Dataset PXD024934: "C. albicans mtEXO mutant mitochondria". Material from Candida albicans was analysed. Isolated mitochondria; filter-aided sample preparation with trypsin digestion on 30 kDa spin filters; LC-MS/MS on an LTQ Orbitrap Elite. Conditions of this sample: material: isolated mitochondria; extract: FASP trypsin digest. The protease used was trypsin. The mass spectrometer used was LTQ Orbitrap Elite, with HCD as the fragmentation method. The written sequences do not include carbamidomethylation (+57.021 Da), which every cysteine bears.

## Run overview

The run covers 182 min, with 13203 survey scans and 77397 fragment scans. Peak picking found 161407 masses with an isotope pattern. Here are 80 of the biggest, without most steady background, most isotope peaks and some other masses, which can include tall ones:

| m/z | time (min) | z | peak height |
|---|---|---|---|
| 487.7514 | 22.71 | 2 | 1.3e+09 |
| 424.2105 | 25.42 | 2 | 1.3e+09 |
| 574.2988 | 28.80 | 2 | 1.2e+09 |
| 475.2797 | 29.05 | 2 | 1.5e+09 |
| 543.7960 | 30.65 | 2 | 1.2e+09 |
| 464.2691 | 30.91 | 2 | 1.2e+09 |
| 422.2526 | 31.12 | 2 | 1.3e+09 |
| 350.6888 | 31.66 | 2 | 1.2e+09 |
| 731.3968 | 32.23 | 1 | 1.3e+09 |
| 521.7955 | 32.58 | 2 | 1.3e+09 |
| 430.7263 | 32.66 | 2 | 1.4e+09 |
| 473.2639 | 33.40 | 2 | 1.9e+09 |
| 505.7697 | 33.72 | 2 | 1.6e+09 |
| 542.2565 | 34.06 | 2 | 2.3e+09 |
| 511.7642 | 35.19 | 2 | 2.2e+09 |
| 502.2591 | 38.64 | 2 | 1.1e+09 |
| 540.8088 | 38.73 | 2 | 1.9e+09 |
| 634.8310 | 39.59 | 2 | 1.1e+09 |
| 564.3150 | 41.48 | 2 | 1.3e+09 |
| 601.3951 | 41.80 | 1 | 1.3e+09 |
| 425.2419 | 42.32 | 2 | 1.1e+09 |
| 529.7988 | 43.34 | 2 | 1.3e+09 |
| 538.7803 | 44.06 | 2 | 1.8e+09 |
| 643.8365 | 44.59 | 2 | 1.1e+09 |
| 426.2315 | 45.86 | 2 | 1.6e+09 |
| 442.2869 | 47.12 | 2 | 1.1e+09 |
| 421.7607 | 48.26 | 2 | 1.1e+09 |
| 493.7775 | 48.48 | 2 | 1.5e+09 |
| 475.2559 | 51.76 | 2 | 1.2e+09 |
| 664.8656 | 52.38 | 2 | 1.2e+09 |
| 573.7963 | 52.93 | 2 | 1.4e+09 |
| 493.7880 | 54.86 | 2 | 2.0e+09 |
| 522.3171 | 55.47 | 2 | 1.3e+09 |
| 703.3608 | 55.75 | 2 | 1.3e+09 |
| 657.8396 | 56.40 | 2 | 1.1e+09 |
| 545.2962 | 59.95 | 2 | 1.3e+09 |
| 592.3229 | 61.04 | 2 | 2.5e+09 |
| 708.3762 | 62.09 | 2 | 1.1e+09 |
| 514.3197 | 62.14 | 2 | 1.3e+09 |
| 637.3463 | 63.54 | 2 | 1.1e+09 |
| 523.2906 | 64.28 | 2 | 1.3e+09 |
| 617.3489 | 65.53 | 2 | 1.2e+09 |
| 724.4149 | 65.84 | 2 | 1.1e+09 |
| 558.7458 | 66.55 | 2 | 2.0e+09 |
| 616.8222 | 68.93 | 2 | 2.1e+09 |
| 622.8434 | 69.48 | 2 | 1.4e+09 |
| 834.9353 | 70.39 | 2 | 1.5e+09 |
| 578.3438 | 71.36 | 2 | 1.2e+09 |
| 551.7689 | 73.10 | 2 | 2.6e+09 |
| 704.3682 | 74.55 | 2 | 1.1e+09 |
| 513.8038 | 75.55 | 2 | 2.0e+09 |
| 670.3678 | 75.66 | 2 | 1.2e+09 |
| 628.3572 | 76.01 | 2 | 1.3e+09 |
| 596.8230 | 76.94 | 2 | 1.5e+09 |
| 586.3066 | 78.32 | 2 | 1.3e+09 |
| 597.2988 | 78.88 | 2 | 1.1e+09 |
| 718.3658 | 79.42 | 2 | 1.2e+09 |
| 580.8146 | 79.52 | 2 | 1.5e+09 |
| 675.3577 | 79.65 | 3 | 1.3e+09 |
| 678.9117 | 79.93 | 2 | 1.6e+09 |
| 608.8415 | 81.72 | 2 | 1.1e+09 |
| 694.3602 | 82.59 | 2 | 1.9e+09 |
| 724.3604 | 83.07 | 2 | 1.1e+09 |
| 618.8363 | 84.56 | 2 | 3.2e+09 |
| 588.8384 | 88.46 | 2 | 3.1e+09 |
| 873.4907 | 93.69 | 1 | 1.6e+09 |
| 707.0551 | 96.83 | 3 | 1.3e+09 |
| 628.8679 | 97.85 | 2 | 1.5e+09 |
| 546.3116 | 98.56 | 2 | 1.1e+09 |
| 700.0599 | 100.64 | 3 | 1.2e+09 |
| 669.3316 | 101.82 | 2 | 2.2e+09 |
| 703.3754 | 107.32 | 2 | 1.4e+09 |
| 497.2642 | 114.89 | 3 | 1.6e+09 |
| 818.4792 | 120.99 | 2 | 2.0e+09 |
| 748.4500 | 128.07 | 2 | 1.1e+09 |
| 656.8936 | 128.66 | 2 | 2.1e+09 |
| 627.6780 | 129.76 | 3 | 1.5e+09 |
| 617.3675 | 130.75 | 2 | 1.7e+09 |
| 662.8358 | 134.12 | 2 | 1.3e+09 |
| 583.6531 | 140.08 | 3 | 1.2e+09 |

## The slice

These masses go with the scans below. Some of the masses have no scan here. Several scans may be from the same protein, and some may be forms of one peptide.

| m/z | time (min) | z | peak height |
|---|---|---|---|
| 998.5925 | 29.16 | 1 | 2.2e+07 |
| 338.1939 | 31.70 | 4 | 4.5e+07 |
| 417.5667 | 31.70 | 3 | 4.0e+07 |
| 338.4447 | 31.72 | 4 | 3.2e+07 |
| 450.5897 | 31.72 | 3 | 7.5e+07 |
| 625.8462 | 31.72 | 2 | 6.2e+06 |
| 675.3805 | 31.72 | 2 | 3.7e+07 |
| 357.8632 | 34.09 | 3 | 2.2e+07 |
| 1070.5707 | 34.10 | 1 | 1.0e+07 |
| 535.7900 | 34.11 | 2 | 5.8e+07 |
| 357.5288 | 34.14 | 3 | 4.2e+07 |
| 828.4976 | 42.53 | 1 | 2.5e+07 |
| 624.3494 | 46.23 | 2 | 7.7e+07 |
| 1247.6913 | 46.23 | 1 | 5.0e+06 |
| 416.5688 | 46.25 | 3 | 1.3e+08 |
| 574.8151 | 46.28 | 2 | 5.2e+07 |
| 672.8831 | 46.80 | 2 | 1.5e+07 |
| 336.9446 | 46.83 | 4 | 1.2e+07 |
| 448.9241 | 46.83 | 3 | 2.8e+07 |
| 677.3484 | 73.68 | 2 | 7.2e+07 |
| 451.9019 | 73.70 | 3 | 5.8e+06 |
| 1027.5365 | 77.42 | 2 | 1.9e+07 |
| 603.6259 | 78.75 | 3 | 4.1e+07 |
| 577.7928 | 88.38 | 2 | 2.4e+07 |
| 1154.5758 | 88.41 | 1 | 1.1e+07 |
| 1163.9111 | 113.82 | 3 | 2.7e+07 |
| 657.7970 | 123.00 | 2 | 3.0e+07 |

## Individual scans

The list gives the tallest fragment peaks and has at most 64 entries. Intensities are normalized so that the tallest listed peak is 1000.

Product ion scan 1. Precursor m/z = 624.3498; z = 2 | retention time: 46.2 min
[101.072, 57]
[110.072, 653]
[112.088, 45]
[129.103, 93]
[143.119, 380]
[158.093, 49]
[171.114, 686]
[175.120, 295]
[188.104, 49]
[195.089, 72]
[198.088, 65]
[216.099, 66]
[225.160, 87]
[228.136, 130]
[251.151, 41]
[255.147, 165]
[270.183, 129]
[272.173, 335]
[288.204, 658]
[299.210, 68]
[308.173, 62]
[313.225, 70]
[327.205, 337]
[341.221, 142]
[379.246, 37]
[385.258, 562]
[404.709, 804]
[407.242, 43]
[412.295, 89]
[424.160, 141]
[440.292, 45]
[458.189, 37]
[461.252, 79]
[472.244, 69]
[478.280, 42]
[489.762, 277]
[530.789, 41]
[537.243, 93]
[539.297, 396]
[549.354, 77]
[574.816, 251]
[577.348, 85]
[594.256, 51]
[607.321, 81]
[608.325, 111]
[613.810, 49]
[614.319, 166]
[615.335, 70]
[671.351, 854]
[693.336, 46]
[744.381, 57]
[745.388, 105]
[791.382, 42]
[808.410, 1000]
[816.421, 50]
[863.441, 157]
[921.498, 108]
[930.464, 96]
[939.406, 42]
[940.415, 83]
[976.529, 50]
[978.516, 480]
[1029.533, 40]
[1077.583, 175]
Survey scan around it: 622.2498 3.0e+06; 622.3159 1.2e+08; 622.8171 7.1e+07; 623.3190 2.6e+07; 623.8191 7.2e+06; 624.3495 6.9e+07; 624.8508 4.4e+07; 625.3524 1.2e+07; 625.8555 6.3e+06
Matched peaks:
110.072  immonium H
112.088  immonium R-NH3
143.119  a(2)
158.093  y(1)-NH3
171.114  b(2)
175.120  y(1)
195.089  internal HG
228.136  internal AVG
251.151  internal IH
255.147  y(2)-NH3
270.183  b(3)
272.173  y(2)
299.210  a(4)
308.173  internal GIH
327.205  b(4)
341.221  internal AVGI
385.258  y(3)
404.709  y(7)(2+)
407.242  internal VGIH
412.295  a(5)
424.160  internal HGND
440.292  b(5)
461.252  y(8)(2+)
489.762  y(9)(2+)
539.297  y(10)(2+)
549.354  a(6)
574.816  y(11)(2+)
577.348  b(6)
671.351  y(6)
791.382  y(7)-NH3
808.410  y(7)
863.441  b(9)
921.498  y(8)
976.529  b(10)
978.516  y(9)
1077.583  y(10)
Peptide matches: {"VAVGIHGNDIPR": "99%"}
From: Ribonucleoside-diphosphate reductase (RNR1, Q5A0N3)

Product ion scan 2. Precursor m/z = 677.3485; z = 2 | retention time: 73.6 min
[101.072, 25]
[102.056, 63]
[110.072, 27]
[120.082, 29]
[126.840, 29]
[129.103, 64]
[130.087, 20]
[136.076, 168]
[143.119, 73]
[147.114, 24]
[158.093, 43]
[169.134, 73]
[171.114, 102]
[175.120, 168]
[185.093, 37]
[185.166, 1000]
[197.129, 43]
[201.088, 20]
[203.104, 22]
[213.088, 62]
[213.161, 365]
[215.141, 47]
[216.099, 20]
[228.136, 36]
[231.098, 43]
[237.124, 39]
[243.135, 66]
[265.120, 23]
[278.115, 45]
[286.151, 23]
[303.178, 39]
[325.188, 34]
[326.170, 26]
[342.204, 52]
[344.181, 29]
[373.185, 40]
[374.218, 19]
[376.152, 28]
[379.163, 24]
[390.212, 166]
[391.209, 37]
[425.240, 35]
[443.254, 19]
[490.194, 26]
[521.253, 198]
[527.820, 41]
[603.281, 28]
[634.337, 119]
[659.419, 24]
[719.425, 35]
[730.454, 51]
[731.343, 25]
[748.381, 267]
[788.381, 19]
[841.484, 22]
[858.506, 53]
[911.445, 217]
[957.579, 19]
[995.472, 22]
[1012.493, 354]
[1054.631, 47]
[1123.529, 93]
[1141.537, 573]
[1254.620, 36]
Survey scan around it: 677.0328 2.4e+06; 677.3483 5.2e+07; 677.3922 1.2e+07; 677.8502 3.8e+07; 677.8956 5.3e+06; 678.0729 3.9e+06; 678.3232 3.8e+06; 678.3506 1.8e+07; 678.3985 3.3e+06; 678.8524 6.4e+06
Matched peaks:
101.072  immonium Q
102.056  immonium E
136.076  immonium Y
158.093  y(1)-NH3
175.120  y(1)
185.166  a(2)
203.104  internal ET-CO
213.088  internal ET-H2O
213.161  b(2)
215.141  internal IE-CO
216.099  internal SQ
228.136  internal NL
231.098  internal ET
237.124  internal TY-CO
243.135  internal IE
265.120  internal TY
278.115  internal YN
286.151  y(2)-NH3
303.178  y(2)
342.204  b(3)
344.181  internal IET
373.185  y(3)-NH3
379.163  internal TYN
390.212  y(3)
425.240  b(4)-H2O
443.254  b(4)
521.253  y(4)
634.337  y(5)
748.381  y(6)
911.445  y(7)
995.472  y(8)-NH3
1012.493  y(8)
1123.529  y(9)-H2O
1141.537  y(9)
1254.620  y(10)
Peptide matches: {"VIETYNLMSQR": "99%"}
From: Ribonucleoside-diphosphate reductase (RNR1, Q5A0N3)
Likely also present: VAEPVQATVQALK, charge 2, m/z 677.39; its peaks: y(1) 147.114, b(2) 171.114, y(7) 730.454, y(8) 858.506, y(9) 957.579, y(10) 1054.631

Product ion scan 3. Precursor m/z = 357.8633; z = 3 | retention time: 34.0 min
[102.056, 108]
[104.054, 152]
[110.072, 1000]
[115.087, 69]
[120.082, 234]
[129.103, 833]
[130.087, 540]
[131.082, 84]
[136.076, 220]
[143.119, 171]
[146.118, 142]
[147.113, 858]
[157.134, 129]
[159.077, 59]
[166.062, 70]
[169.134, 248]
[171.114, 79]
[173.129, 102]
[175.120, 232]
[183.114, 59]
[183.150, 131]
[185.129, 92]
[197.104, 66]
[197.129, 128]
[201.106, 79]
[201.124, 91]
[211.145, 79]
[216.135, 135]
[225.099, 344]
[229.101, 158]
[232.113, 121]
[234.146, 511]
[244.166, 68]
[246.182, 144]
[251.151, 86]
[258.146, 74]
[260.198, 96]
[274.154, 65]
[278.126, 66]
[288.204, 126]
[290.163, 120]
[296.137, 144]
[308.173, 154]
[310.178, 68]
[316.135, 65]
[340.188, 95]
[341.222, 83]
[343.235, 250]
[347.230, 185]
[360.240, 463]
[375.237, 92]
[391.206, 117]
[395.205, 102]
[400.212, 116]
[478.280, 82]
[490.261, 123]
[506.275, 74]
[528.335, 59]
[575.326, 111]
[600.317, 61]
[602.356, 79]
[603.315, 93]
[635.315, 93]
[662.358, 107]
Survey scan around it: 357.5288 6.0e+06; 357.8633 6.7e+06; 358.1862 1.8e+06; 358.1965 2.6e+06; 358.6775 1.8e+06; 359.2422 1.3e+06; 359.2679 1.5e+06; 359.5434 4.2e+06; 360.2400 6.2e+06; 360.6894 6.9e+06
Matched peaks:
104.054  immonium M
110.072  immonium H
129.103  y(1)-H2O
130.087  y(1)-NH3
131.082  a(2)
147.113  y(1)
159.077  b(2)
216.135  y(2)-H2O
234.146  y(2)
244.166  a(3)
308.173  internal GLH
316.135  internal SPM
347.230  y(3)
391.206  b(4)-H2O
395.205  internal GLHS
400.212  y(7)(2+)
575.326  y(5)
662.358  y(6)
Peptide matches: {"TGLHSPMISK as its M+1 isotope": "99%"}
From: Ribonucleoside-diphosphate reductase (RNR1, Q5A0N3)

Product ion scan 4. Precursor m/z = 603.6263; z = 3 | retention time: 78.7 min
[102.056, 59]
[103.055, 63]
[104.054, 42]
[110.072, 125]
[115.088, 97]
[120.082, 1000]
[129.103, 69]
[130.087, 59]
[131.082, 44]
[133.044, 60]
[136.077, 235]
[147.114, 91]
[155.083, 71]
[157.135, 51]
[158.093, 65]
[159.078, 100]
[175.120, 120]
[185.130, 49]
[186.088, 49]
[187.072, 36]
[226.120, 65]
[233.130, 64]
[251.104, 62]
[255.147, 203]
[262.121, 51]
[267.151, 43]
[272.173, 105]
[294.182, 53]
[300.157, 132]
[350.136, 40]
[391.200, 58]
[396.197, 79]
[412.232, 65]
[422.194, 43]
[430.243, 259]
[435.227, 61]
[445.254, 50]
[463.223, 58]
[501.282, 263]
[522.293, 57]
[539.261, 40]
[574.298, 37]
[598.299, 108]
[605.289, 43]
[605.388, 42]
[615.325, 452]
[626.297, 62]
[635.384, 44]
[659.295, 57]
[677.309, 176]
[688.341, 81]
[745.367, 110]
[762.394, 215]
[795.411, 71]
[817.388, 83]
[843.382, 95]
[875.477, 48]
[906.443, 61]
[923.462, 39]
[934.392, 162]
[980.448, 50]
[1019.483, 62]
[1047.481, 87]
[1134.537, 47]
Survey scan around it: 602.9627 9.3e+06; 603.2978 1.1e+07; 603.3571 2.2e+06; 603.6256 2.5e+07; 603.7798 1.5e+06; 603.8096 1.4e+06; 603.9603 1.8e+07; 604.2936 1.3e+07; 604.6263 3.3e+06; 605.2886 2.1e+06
Matched peaks:
110.072  immonium H
120.082  immonium F
131.082  internal GT-CO
133.044  immonium C(cam)
158.093  y(1)-NH3
159.078  internal GT
175.120  y(1)
186.088  internal NA
255.147  y(2)-NH3
262.121  internal FN
267.151  a(2)
272.173  y(2)
396.197  b(3)
412.232  y(4)-H2O
430.243  y(4)
501.282  y(5)
598.299  y(6)-NH3
615.325  y(6)
659.295  b(6)-H2O
677.309  b(6)
745.367  y(7)-NH3
762.394  y(7)
875.477  y(8)
934.392  b(8)
1019.483  a(9)
1047.481  b(9)
Peptide matches: {"FFTHGSPCLFNAGTPR": "99%"}
From: Ribonucleoside-diphosphate reductase (RNR1, Q5A0N3)

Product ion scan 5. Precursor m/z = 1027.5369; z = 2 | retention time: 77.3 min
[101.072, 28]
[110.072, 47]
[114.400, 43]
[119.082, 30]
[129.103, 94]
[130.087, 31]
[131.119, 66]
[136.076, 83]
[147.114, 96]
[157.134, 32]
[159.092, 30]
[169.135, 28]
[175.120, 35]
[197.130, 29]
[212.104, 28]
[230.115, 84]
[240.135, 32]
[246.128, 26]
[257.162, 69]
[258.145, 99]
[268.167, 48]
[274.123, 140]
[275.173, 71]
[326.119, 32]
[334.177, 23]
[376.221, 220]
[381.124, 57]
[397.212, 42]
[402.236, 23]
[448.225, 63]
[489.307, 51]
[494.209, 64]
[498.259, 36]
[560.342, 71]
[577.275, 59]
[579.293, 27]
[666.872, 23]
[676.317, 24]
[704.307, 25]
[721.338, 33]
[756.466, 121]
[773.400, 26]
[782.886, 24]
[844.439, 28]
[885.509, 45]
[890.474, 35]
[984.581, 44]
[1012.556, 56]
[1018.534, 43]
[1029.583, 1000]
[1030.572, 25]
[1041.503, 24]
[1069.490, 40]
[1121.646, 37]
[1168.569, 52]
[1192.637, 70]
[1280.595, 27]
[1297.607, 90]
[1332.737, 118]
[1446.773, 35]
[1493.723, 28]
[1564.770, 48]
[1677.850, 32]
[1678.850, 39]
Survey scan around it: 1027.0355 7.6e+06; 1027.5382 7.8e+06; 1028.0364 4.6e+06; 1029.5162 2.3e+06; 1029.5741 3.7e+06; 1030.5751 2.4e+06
Matched peaks:
101.072  immonium Q
110.072  immonium H
129.103  y(1)-H2O
130.087  y(1)-NH3
136.076  immonium Y
147.114  y(1)
169.135  internal PV-CO
197.130  internal PV
212.104  internal NP
230.115  internal TQ
246.128  a(2)
257.162  y(2)-H2O
258.145  y(2)-NH3
268.167  internal PVA
274.123  b(2)
275.173  y(2)
334.177  internal YGL
376.221  y(3)
381.124  internal CYG
397.212  internal EPVA
448.225  internal YGLN
489.307  y(4)
494.209  b(4)
560.342  y(5)
577.275  internal PNHVE
666.872  y(12)(2+)
704.307  b(6)-NH3
721.338  b(6)
756.466  y(7)
782.886  b(14)(2+)
885.509  y(8)
890.474  y(16)(2+)
984.581  y(9)
1041.503  a(9)
1069.490  b(9)
1121.646  y(10)
1168.569  b(10)
1297.607  b(11)
1332.737  y(12)
1446.773  y(13)
1493.723  b(13)
1564.770  b(14)
1677.850  b(15)
1678.850  b(15) M+1
Peptide matches: {"LCYGLNPNHVEPVAITQK as its M+1 isotope": "99%"}
From: Ribonucleoside-diphosphate reductase (RNR1, Q5A0N3)

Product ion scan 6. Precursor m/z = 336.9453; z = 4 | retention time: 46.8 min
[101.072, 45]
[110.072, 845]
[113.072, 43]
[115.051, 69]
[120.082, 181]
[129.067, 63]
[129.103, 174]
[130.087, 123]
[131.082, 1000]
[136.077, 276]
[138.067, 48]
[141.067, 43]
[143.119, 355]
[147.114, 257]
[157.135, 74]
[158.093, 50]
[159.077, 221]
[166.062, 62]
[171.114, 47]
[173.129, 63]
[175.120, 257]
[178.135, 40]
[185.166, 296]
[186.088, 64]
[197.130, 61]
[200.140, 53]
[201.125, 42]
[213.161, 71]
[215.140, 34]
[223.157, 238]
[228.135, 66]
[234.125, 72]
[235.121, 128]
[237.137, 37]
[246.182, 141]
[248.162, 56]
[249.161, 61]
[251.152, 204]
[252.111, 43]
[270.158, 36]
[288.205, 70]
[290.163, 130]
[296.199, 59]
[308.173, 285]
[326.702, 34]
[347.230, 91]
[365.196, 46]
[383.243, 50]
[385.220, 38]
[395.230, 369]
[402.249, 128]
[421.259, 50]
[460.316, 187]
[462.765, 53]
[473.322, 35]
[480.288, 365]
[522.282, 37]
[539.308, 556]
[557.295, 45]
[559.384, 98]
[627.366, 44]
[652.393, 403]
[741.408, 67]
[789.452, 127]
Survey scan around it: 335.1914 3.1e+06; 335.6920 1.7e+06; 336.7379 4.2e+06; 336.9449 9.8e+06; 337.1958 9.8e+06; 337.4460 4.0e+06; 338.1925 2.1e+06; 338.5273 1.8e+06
Matched peaks:
101.072  internal AG-CO
110.072  immonium H
115.051  internal GG
129.067  internal AG
131.082  a(2)
141.067  b(2)-H2O
143.119  internal GI-CO
158.093  y(1)-NH3
159.077  b(2)
171.114  internal GI
175.120  y(1)
186.088  internal AGG
200.140  internal NI-CO
223.157  internal LH-CO
228.135  internal NI
251.152  internal LH
252.111  internal HN
270.158  y(4)(2+)
288.205  y(2)
308.173  internal GLH
326.702  y(5)(2+)
365.196  internal IHN
385.220  y(3)-NH3
395.230  y(6)(2+)
402.249  y(3)
421.259  internal IGLH
480.288  y(8)(2+)
522.282  y(4)-NH3
539.308  y(4)
652.393  y(5)
789.452  y(6)
Peptide matches: {"SAGGIGLHIHNIR": "99%"}
From: Ribonucleoside-diphosphate reductase (RNR1, Q5A0N3)

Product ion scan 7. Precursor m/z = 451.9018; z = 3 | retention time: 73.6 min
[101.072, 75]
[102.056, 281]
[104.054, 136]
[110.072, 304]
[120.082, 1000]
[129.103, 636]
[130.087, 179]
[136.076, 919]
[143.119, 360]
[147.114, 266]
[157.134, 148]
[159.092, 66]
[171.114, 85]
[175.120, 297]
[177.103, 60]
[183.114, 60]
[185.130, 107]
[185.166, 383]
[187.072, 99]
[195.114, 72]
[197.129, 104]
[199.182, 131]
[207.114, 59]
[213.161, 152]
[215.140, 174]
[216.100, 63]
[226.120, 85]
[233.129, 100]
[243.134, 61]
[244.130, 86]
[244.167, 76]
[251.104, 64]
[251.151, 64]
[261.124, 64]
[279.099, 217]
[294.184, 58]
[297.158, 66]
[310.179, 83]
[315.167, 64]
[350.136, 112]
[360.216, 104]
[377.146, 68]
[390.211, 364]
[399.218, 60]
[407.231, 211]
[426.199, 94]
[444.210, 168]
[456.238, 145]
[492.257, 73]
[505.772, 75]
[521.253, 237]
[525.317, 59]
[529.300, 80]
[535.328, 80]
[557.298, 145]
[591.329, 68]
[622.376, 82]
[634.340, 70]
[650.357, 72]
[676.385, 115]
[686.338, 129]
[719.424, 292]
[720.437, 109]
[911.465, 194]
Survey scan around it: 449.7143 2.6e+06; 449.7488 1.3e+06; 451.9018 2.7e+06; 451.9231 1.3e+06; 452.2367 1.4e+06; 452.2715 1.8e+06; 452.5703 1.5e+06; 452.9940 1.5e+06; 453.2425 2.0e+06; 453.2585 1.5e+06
Same neutral mass as scan 2, at another charge and at about the same time. Shared peaks include that scan's b(2), y(1), y(3), y(4) and y(5).
Matched peaks:
101.072  immonium Q
102.056  immonium E
104.054  immonium M
136.076  immonium Y
175.120  y(1)
185.166  a(2)
213.161  b(2)
390.211  y(3)
521.253  y(4)
634.340  y(5)
Peptide matches: {"VIETYNLMSQR": "99%"}
From: Ribonucleoside-diphosphate reductase (RNR1, Q5A0N3)

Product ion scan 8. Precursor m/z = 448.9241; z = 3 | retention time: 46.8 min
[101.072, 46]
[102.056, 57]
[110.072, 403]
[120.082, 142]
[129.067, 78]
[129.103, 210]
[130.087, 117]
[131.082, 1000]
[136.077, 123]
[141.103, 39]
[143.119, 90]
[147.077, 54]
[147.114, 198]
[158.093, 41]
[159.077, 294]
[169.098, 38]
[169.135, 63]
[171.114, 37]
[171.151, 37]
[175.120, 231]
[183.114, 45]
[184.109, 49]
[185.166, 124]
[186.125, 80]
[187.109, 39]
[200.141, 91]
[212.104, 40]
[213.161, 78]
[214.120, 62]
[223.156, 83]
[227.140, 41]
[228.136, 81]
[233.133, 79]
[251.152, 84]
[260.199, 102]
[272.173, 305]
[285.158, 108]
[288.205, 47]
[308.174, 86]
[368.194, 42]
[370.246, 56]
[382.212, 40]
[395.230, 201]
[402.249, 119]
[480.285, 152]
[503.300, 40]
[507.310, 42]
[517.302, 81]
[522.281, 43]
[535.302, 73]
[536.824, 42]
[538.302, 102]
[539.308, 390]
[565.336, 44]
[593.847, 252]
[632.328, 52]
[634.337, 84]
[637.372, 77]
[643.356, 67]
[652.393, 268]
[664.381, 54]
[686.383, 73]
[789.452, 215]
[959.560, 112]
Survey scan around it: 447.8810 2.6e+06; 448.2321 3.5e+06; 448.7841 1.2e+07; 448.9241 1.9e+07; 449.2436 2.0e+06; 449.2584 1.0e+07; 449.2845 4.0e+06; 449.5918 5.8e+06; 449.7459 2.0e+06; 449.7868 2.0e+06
Same neutral mass as scan 6, in a different charge state and at about the same time. The peaks in common include scan 6's y(1), y(2), y(3), y(4), y(5), y(6), y(6)(2+) and y(8)(2+).
Matched peaks:
101.072  internal AG-CO
110.072  immonium H
129.067  internal AG
131.082  a(2)
143.119  internal GI-CO
158.093  y(1)-NH3
159.077  b(2)
171.114  internal GI
175.120  y(1)
200.141  internal NI-CO
223.156  internal LH-CO
228.136  internal NI
251.152  internal LH
285.158  internal GGIG
288.205  y(2)
308.174  internal GLH
368.194  b(5)-H2O
395.230  y(6)(2+)
402.249  y(3)
480.285  y(8)(2+)
522.281  y(4)-NH3
536.824  y(9)(2+)
538.302  b(7)-H2O
539.308  y(4)
565.336  y(10)(2+)
593.847  y(11)(2+)
652.393  y(5)
789.452  y(6)
959.560  y(8)
Peptide matches: {"SAGGIGLHIHNIR": "99%"}
From: Ribonucleoside-diphosphate reductase (RNR1, Q5A0N3)

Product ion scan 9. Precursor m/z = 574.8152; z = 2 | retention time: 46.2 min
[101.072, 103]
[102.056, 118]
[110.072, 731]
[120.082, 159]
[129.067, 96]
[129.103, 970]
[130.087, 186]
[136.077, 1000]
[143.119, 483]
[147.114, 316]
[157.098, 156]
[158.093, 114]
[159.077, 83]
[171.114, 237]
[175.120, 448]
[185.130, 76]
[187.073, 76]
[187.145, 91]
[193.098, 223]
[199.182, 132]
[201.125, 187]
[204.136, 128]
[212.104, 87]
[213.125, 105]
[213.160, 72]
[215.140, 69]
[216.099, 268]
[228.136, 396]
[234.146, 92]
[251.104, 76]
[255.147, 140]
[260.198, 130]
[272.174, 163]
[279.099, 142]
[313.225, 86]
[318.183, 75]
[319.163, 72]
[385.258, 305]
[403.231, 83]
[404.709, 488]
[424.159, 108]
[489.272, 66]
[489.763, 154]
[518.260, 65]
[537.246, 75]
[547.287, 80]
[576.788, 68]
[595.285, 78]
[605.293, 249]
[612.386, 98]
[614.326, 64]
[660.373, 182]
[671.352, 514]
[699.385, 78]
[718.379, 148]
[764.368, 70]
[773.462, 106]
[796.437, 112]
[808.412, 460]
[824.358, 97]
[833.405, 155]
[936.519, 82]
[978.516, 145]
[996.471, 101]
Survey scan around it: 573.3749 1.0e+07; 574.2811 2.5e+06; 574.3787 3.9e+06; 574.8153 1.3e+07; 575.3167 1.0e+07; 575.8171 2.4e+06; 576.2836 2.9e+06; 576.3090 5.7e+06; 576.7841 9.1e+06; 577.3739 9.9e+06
Relative to scan 1, the neutral mass is about 99.07 Da lighter. The peaks in common include that scan's y(1), y(2), y(3), y(6), y(7), y(7)(2+), y(9) and y(9)(2+). Shifted by that mass: that scan's b(3) to 171.114 (b(2) here), b(4) to 228.136 (b(3) here), b(9) to 764.368 (b(8) here).
Matched peaks:
110.072  immonium H
143.119  a(2)
158.093  y(1)-NH3
171.114  b(2)
175.120  y(1)
228.136  b(3)
255.147  y(2)-NH3
272.174  y(2)
385.258  y(3)
404.709  y(7)(2+)
424.159  internal HGND
489.763  y(9)(2+)
614.326  y(5)
671.352  y(6)
764.368  b(8)
808.412  y(7)
978.516  y(9)
Peptide matches: {"AVGIHGNDIPR": "99%"}
From: Ribonucleoside-diphosphate reductase (RNR1, Q5A0N3)

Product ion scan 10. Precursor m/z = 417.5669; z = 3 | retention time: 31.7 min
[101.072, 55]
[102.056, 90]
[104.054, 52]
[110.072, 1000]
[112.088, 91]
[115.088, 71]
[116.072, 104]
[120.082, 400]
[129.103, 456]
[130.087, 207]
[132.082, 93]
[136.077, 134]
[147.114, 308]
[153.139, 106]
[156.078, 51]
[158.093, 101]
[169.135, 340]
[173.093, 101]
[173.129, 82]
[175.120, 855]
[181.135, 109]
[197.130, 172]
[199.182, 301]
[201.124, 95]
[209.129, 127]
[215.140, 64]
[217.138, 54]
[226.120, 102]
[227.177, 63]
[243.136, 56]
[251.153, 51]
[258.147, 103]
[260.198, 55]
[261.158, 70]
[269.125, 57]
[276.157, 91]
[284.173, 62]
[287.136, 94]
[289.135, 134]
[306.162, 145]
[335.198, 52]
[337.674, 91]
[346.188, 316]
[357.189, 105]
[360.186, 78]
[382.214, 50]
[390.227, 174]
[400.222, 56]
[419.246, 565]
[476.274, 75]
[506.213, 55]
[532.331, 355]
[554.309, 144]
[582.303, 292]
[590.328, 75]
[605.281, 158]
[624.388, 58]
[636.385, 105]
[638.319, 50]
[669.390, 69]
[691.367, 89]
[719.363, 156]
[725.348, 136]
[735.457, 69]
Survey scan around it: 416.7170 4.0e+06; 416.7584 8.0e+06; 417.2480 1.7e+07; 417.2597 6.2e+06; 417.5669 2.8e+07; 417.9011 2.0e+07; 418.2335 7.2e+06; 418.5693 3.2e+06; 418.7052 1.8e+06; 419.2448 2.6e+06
Matched peaks:
101.072  immonium Q
102.056  immonium E
104.054  immonium M
110.072  immonium H
112.088  immonium R-NH3
158.093  y(1)-NH3
173.093  a(2)
175.120  y(1)
199.182  internal LI-CO
226.120  internal PQ
227.177  internal LI
251.153  internal HL
289.135  y(2)-NH3
306.162  y(2)
335.198  y(5)(2+)
357.189  b(3)
360.186  b(6)(2+)
419.246  y(3)
532.331  y(4)
554.309  a(5)
582.303  b(5)
590.328  y(9)(2+)
669.390  y(5)
691.367  a(6)
719.363  b(6)
Peptide matches: {"AERPQHLIMR": "99%"}
From: Ribonucleoside-diphosphate reductase (RNR1, Q5A0N3)

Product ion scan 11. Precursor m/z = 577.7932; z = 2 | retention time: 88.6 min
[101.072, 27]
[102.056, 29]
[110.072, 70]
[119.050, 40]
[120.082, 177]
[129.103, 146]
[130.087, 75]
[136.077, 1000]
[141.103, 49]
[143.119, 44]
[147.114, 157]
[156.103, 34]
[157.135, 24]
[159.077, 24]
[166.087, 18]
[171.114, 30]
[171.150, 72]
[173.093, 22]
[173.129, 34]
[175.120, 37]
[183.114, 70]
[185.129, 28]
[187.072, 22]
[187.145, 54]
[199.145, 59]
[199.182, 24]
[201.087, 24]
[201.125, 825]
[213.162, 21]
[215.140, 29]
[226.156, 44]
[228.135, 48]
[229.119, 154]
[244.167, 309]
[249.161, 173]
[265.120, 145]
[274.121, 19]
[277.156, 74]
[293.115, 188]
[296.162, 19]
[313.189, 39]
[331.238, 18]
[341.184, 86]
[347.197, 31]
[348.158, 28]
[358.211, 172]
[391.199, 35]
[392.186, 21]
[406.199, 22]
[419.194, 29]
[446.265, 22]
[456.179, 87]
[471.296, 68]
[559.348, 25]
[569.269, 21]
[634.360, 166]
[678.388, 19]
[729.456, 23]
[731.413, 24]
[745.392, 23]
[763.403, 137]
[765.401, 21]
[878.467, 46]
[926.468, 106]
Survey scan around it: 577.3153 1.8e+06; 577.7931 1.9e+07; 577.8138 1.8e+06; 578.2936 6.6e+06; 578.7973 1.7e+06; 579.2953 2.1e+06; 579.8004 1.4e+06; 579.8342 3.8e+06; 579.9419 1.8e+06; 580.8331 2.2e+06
Matched peaks:
102.056  immonium E
129.103  y(1)-H2O
130.087  y(1)-NH3
136.077  immonium Y
147.114  y(1)
201.125  a(2)
226.156  y(2)-H2O
228.135  internal IN
229.119  b(2)
244.167  y(2)
249.161  internal LY-CO
265.120  internal YE-CO
277.156  internal LY
293.115  internal YE
341.184  y(3)-NH3
358.211  y(3)
391.199  internal YIN
392.186  b(3)
406.199  internal LYE
456.179  internal YEY
471.296  y(4)
634.360  y(5)
745.392  y(6)-H2O
763.403  y(6)
926.468  y(7)
Peptide matches: {"DLYEYINPK": "99%"}
From: Ribonucleoside-diphosphate reductase (RNR1, Q5A0N3)

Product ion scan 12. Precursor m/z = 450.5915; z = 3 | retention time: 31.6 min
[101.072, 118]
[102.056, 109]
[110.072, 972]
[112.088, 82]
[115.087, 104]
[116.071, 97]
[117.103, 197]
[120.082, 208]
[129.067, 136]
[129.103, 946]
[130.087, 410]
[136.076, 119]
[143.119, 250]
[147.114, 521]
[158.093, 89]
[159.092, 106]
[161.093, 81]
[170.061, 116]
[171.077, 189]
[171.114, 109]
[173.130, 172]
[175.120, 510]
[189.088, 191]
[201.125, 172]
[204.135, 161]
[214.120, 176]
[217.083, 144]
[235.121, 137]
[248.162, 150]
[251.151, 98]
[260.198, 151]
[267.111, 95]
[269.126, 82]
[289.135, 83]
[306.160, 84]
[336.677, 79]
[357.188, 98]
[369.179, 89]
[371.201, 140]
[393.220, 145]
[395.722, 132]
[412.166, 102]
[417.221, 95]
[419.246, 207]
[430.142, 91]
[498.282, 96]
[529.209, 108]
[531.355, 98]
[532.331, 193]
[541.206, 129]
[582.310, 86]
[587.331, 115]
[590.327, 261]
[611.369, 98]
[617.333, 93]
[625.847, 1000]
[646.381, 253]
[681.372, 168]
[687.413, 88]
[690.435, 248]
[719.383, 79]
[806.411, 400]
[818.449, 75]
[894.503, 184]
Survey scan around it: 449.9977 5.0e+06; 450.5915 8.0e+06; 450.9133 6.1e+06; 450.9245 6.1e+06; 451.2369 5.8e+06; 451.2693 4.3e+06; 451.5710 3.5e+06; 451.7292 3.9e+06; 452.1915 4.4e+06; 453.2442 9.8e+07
Compared with scan 10, the neutral mass is about 99.07 Da heavier. The two peak together, so the shorter may have broken off the longer in the ion source. Recurring here: scan 10's y(1), y(2), y(3), y(4) and y(9)(2+). Shifted by that mass: that scan's b(5) to 681.372 (b(6) here).
Matched peaks:
101.072  immonium Q
102.056  immonium E
110.072  immonium H
112.088  immonium R-NH3
143.119  a(2)
158.093  y(1)-NH3
171.114  b(2)
175.120  y(1)
289.135  y(2)-NH3
306.160  y(2)
357.188  internal AER
419.246  y(3)
532.331  y(4)
590.327  y(9)(2+)
617.333  y(10)-NH3(2+)
625.847  y(10)(2+)
681.372  b(6)
894.503  y(7)
Peptide matches: {"VAERPQHLIMR": "99%"}
From: Ribonucleoside-diphosphate reductase (RNR1, Q5A0N3)

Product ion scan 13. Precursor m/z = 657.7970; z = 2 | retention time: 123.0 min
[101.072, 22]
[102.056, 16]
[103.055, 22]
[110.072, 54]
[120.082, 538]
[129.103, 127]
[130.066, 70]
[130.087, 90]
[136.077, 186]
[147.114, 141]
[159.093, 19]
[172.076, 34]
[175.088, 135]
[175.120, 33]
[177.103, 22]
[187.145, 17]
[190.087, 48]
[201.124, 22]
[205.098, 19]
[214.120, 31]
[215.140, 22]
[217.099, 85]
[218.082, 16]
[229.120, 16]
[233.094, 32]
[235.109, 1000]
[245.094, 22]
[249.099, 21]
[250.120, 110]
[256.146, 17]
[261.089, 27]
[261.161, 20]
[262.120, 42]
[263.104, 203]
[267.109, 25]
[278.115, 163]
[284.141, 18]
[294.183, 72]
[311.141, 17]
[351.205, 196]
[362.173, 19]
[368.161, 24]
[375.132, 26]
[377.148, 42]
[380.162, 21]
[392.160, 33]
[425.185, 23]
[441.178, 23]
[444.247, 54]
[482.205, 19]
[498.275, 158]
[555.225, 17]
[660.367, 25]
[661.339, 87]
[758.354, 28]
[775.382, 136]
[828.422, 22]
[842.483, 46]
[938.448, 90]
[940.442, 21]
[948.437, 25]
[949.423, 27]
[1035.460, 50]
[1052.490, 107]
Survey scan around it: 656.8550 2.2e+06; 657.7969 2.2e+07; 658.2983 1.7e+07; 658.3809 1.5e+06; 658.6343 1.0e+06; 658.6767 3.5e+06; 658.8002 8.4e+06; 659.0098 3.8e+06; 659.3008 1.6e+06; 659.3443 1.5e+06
Matched peaks:
120.082  immonium F
129.103  y(1)-H2O
130.087  y(1)-NH3
136.077  immonium Y
147.114  y(1)
177.103  internal FG-CO
205.098  internal FG
235.109  a(2)
245.094  b(2)-H2O
250.120  internal NY-CO
262.120  internal FN
263.104  b(2)
278.115  internal NY
294.183  y(2)
311.141  internal YF
351.205  y(3)
368.161  internal YFG
377.148  b(3)
392.160  internal NYN
425.185  internal FNY
441.178  internal YNY
482.205  internal NYFG
498.275  y(4)
555.225  internal NYNY
661.339  y(5)
758.354  y(6)-NH3
775.382  y(6)
938.448  y(7)
1035.460  y(8)-NH3
1052.490  y(8)
Peptide matches: {"DFNYNYFGFK": "99%"}
From: Ribonucleoside-diphosphate reductase (RNR1, Q5A0N3)

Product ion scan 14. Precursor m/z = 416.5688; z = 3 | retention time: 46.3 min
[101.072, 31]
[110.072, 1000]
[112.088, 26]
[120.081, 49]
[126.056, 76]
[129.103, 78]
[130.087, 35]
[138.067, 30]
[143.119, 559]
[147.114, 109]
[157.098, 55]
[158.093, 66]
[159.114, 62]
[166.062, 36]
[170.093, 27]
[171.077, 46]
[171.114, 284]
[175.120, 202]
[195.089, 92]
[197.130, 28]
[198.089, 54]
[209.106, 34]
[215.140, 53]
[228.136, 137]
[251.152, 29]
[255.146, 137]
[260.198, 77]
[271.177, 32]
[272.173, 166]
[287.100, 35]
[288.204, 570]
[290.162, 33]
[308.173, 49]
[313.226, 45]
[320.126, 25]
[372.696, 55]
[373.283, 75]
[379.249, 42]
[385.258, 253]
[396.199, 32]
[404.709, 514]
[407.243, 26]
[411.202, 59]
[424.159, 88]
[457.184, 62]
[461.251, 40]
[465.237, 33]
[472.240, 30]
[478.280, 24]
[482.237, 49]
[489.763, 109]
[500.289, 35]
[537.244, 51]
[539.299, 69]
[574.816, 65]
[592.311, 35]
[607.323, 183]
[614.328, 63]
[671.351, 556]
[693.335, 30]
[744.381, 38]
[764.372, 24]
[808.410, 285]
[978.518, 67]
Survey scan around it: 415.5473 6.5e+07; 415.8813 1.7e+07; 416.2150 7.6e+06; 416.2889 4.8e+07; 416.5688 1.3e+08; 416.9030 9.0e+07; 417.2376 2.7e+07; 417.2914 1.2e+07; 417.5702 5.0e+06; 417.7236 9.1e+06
The same neutral mass as scan 1, at another charge and at about the same time. Shared peaks include that scan's y(6), y(7), y(7)(2+), y(8)(2+), y(9), y(9)(2+), y(10)(2+) and y(11)(2+).
Matched peaks:
110.072  immonium H
112.088  immonium R-NH3
129.103  internal VG-CO
143.119  a(2)
157.098  internal VG
158.093  y(1)-NH3
171.114  b(2)
175.120  y(1)
195.089  internal HG
228.136  internal AVG
251.152  internal IH
255.146  y(2)-NH3
272.173  y(2)
287.100  internal GND
308.173  internal GIH
385.258  y(3)
396.199  y(7)-NH3(2+)
404.709  y(7)(2+)
407.243  internal VGIH
424.159  internal HGND
461.251  y(8)(2+)
489.763  y(9)(2+)
500.289  y(4)
539.299  y(10)(2+)
574.816  y(11)(2+)
614.328  y(5)
671.351  y(6)
808.410  y(7)
978.518  y(9)
Peptide matches: {"VAVGIHGNDIPR": "99%"}
From: Ribonucleoside-diphosphate reductase (RNR1, Q5A0N3)

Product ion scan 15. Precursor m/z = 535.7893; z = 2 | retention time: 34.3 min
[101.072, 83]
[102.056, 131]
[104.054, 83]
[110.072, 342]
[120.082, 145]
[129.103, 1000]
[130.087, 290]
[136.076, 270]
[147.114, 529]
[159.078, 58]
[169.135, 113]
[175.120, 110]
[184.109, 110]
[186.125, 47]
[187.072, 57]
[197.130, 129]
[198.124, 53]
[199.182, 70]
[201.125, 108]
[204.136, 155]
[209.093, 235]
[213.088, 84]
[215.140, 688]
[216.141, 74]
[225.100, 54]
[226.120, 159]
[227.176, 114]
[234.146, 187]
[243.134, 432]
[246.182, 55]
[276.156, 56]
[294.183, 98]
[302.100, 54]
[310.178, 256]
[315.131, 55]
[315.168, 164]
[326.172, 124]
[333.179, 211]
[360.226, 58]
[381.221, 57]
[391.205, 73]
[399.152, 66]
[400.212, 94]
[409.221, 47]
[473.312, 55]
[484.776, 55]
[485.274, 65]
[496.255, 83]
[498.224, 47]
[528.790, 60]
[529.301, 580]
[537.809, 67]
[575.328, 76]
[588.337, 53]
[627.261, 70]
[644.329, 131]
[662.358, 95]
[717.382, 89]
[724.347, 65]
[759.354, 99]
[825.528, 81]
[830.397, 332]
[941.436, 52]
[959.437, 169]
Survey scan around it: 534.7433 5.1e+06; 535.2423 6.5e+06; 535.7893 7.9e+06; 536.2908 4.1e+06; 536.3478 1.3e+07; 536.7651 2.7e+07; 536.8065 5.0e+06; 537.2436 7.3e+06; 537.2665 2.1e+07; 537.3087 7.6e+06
Matched peaks:
104.054  immonium M
110.072  immonium H
129.103  y(1)-H2O
130.087  y(1)-NH3
147.114  y(1)
159.078  b(2)
234.146  y(2)
400.212  y(7)(2+)
409.221  b(4)
496.255  b(5)
575.328  y(5)
662.358  y(6)
724.347  b(7)
Peptide matches: {"TGLHSPMISK": "99%"}
From: Ribonucleoside-diphosphate reductase (RNR1, Q5A0N3)
Likely also present: IEADDPVEGK, charge 2, m/z 536.76; its peaks: y(2) 204.136, b(2) 243.134, y(3) 333.179, y(5) 529.301, y(6) 644.329, y(7) 759.354, y(8) 830.397, y(9) 959.437

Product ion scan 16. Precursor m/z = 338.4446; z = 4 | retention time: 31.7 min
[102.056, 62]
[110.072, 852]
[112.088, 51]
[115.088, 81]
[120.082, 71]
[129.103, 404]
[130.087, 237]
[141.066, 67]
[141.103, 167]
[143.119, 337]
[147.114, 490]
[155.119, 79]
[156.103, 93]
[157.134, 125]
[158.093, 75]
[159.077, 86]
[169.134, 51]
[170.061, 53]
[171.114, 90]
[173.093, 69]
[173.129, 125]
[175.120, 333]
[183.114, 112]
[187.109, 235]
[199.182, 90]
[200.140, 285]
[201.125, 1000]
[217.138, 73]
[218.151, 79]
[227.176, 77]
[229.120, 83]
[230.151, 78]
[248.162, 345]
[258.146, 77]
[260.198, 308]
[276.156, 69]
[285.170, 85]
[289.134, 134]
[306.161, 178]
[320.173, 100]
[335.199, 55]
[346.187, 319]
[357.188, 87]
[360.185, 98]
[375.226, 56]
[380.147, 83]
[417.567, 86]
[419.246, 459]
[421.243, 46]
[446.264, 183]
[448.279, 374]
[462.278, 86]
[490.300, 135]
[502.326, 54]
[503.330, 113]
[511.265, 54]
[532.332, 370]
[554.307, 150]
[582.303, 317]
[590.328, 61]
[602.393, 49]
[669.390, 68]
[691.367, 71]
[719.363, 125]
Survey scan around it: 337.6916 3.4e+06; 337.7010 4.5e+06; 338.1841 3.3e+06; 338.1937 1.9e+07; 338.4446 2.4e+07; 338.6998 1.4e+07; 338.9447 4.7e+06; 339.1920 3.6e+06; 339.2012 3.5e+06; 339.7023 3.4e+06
Matched peaks:
102.056  immonium E
110.072  immonium H
112.088  immonium R-NH3
143.119  a(2)
158.093  y(1)-NH3
171.114  b(2)
175.120  y(1)
289.134  y(2)-NH3
306.161  y(2)
335.199  y(5)(2+)
357.188  internal AER
417.567  y(10)(3+)
419.246  y(3)
511.265  internal ERPQ
532.332  y(4)
590.328  y(9)(2+)
669.390  y(5)
Peptide matches: {"VAERPQHLIMR as its M+1 isotope": "99%"}
From: Ribonucleoside-diphosphate reductase (RNR1, Q5A0N3)

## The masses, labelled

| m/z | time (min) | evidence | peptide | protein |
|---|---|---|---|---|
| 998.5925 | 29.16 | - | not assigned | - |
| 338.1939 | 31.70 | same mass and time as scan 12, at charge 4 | VAERPQHLIMR | RNR1 |
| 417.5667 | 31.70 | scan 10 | AERPQHLIMR | RNR1 |
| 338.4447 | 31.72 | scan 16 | VAERPQHLIMR as its M+1 isotope | RNR1 |
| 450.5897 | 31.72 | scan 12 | VAERPQHLIMR | RNR1 |
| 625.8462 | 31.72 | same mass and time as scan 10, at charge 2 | AERPQHLIMR | RNR1 |
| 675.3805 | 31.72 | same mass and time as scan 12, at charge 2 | VAERPQHLIMR | RNR1 |
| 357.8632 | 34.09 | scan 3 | TGLHSPMISK as its M+1 isotope | RNR1 |
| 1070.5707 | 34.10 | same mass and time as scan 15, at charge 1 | TGLHSPMISK | RNR1 |
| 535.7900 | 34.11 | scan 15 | TGLHSPMISK | RNR1 |
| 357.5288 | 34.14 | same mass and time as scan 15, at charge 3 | TGLHSPMISK | RNR1 |
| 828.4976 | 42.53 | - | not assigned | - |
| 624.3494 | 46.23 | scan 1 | VAVGIHGNDIPR | RNR1 |
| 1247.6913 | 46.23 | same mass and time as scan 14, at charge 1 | VAVGIHGNDIPR | RNR1 |
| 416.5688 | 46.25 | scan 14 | VAVGIHGNDIPR | RNR1 |
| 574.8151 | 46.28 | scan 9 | AVGIHGNDIPR | RNR1 |
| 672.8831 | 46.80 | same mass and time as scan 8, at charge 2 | SAGGIGLHIHNIR | RNR1 |
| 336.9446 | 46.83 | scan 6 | SAGGIGLHIHNIR | RNR1 |
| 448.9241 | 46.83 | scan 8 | SAGGIGLHIHNIR | RNR1 |
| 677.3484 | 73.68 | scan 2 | VIETYNLMSQR | RNR1 |
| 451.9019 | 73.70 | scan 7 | VIETYNLMSQR | RNR1 |
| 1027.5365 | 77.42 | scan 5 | LCYGLNPNHVEPVAITQK as its M+1 isotope | RNR1 |
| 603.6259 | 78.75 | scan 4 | FFTHGSPCLFNAGTPR | RNR1 |
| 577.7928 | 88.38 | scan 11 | DLYEYINPK | RNR1 |
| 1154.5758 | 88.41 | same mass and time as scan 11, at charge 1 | DLYEYINPK | RNR1 |
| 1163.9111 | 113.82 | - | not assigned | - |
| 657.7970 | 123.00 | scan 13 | DFNYNYFGFK | RNR1 |

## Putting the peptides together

- Scans 1, 2, 3, 4, 5, 6, 7, 8, 9, 10, 11, 12, 13, 14, 15 and 16: 11 peptides of Ribonucleoside-diphosphate reductase (RNR1, Q5A0N3). These scans cover residues 25-42, 100-118, 140-149, 163-212 and 244-256 of its 854 residues.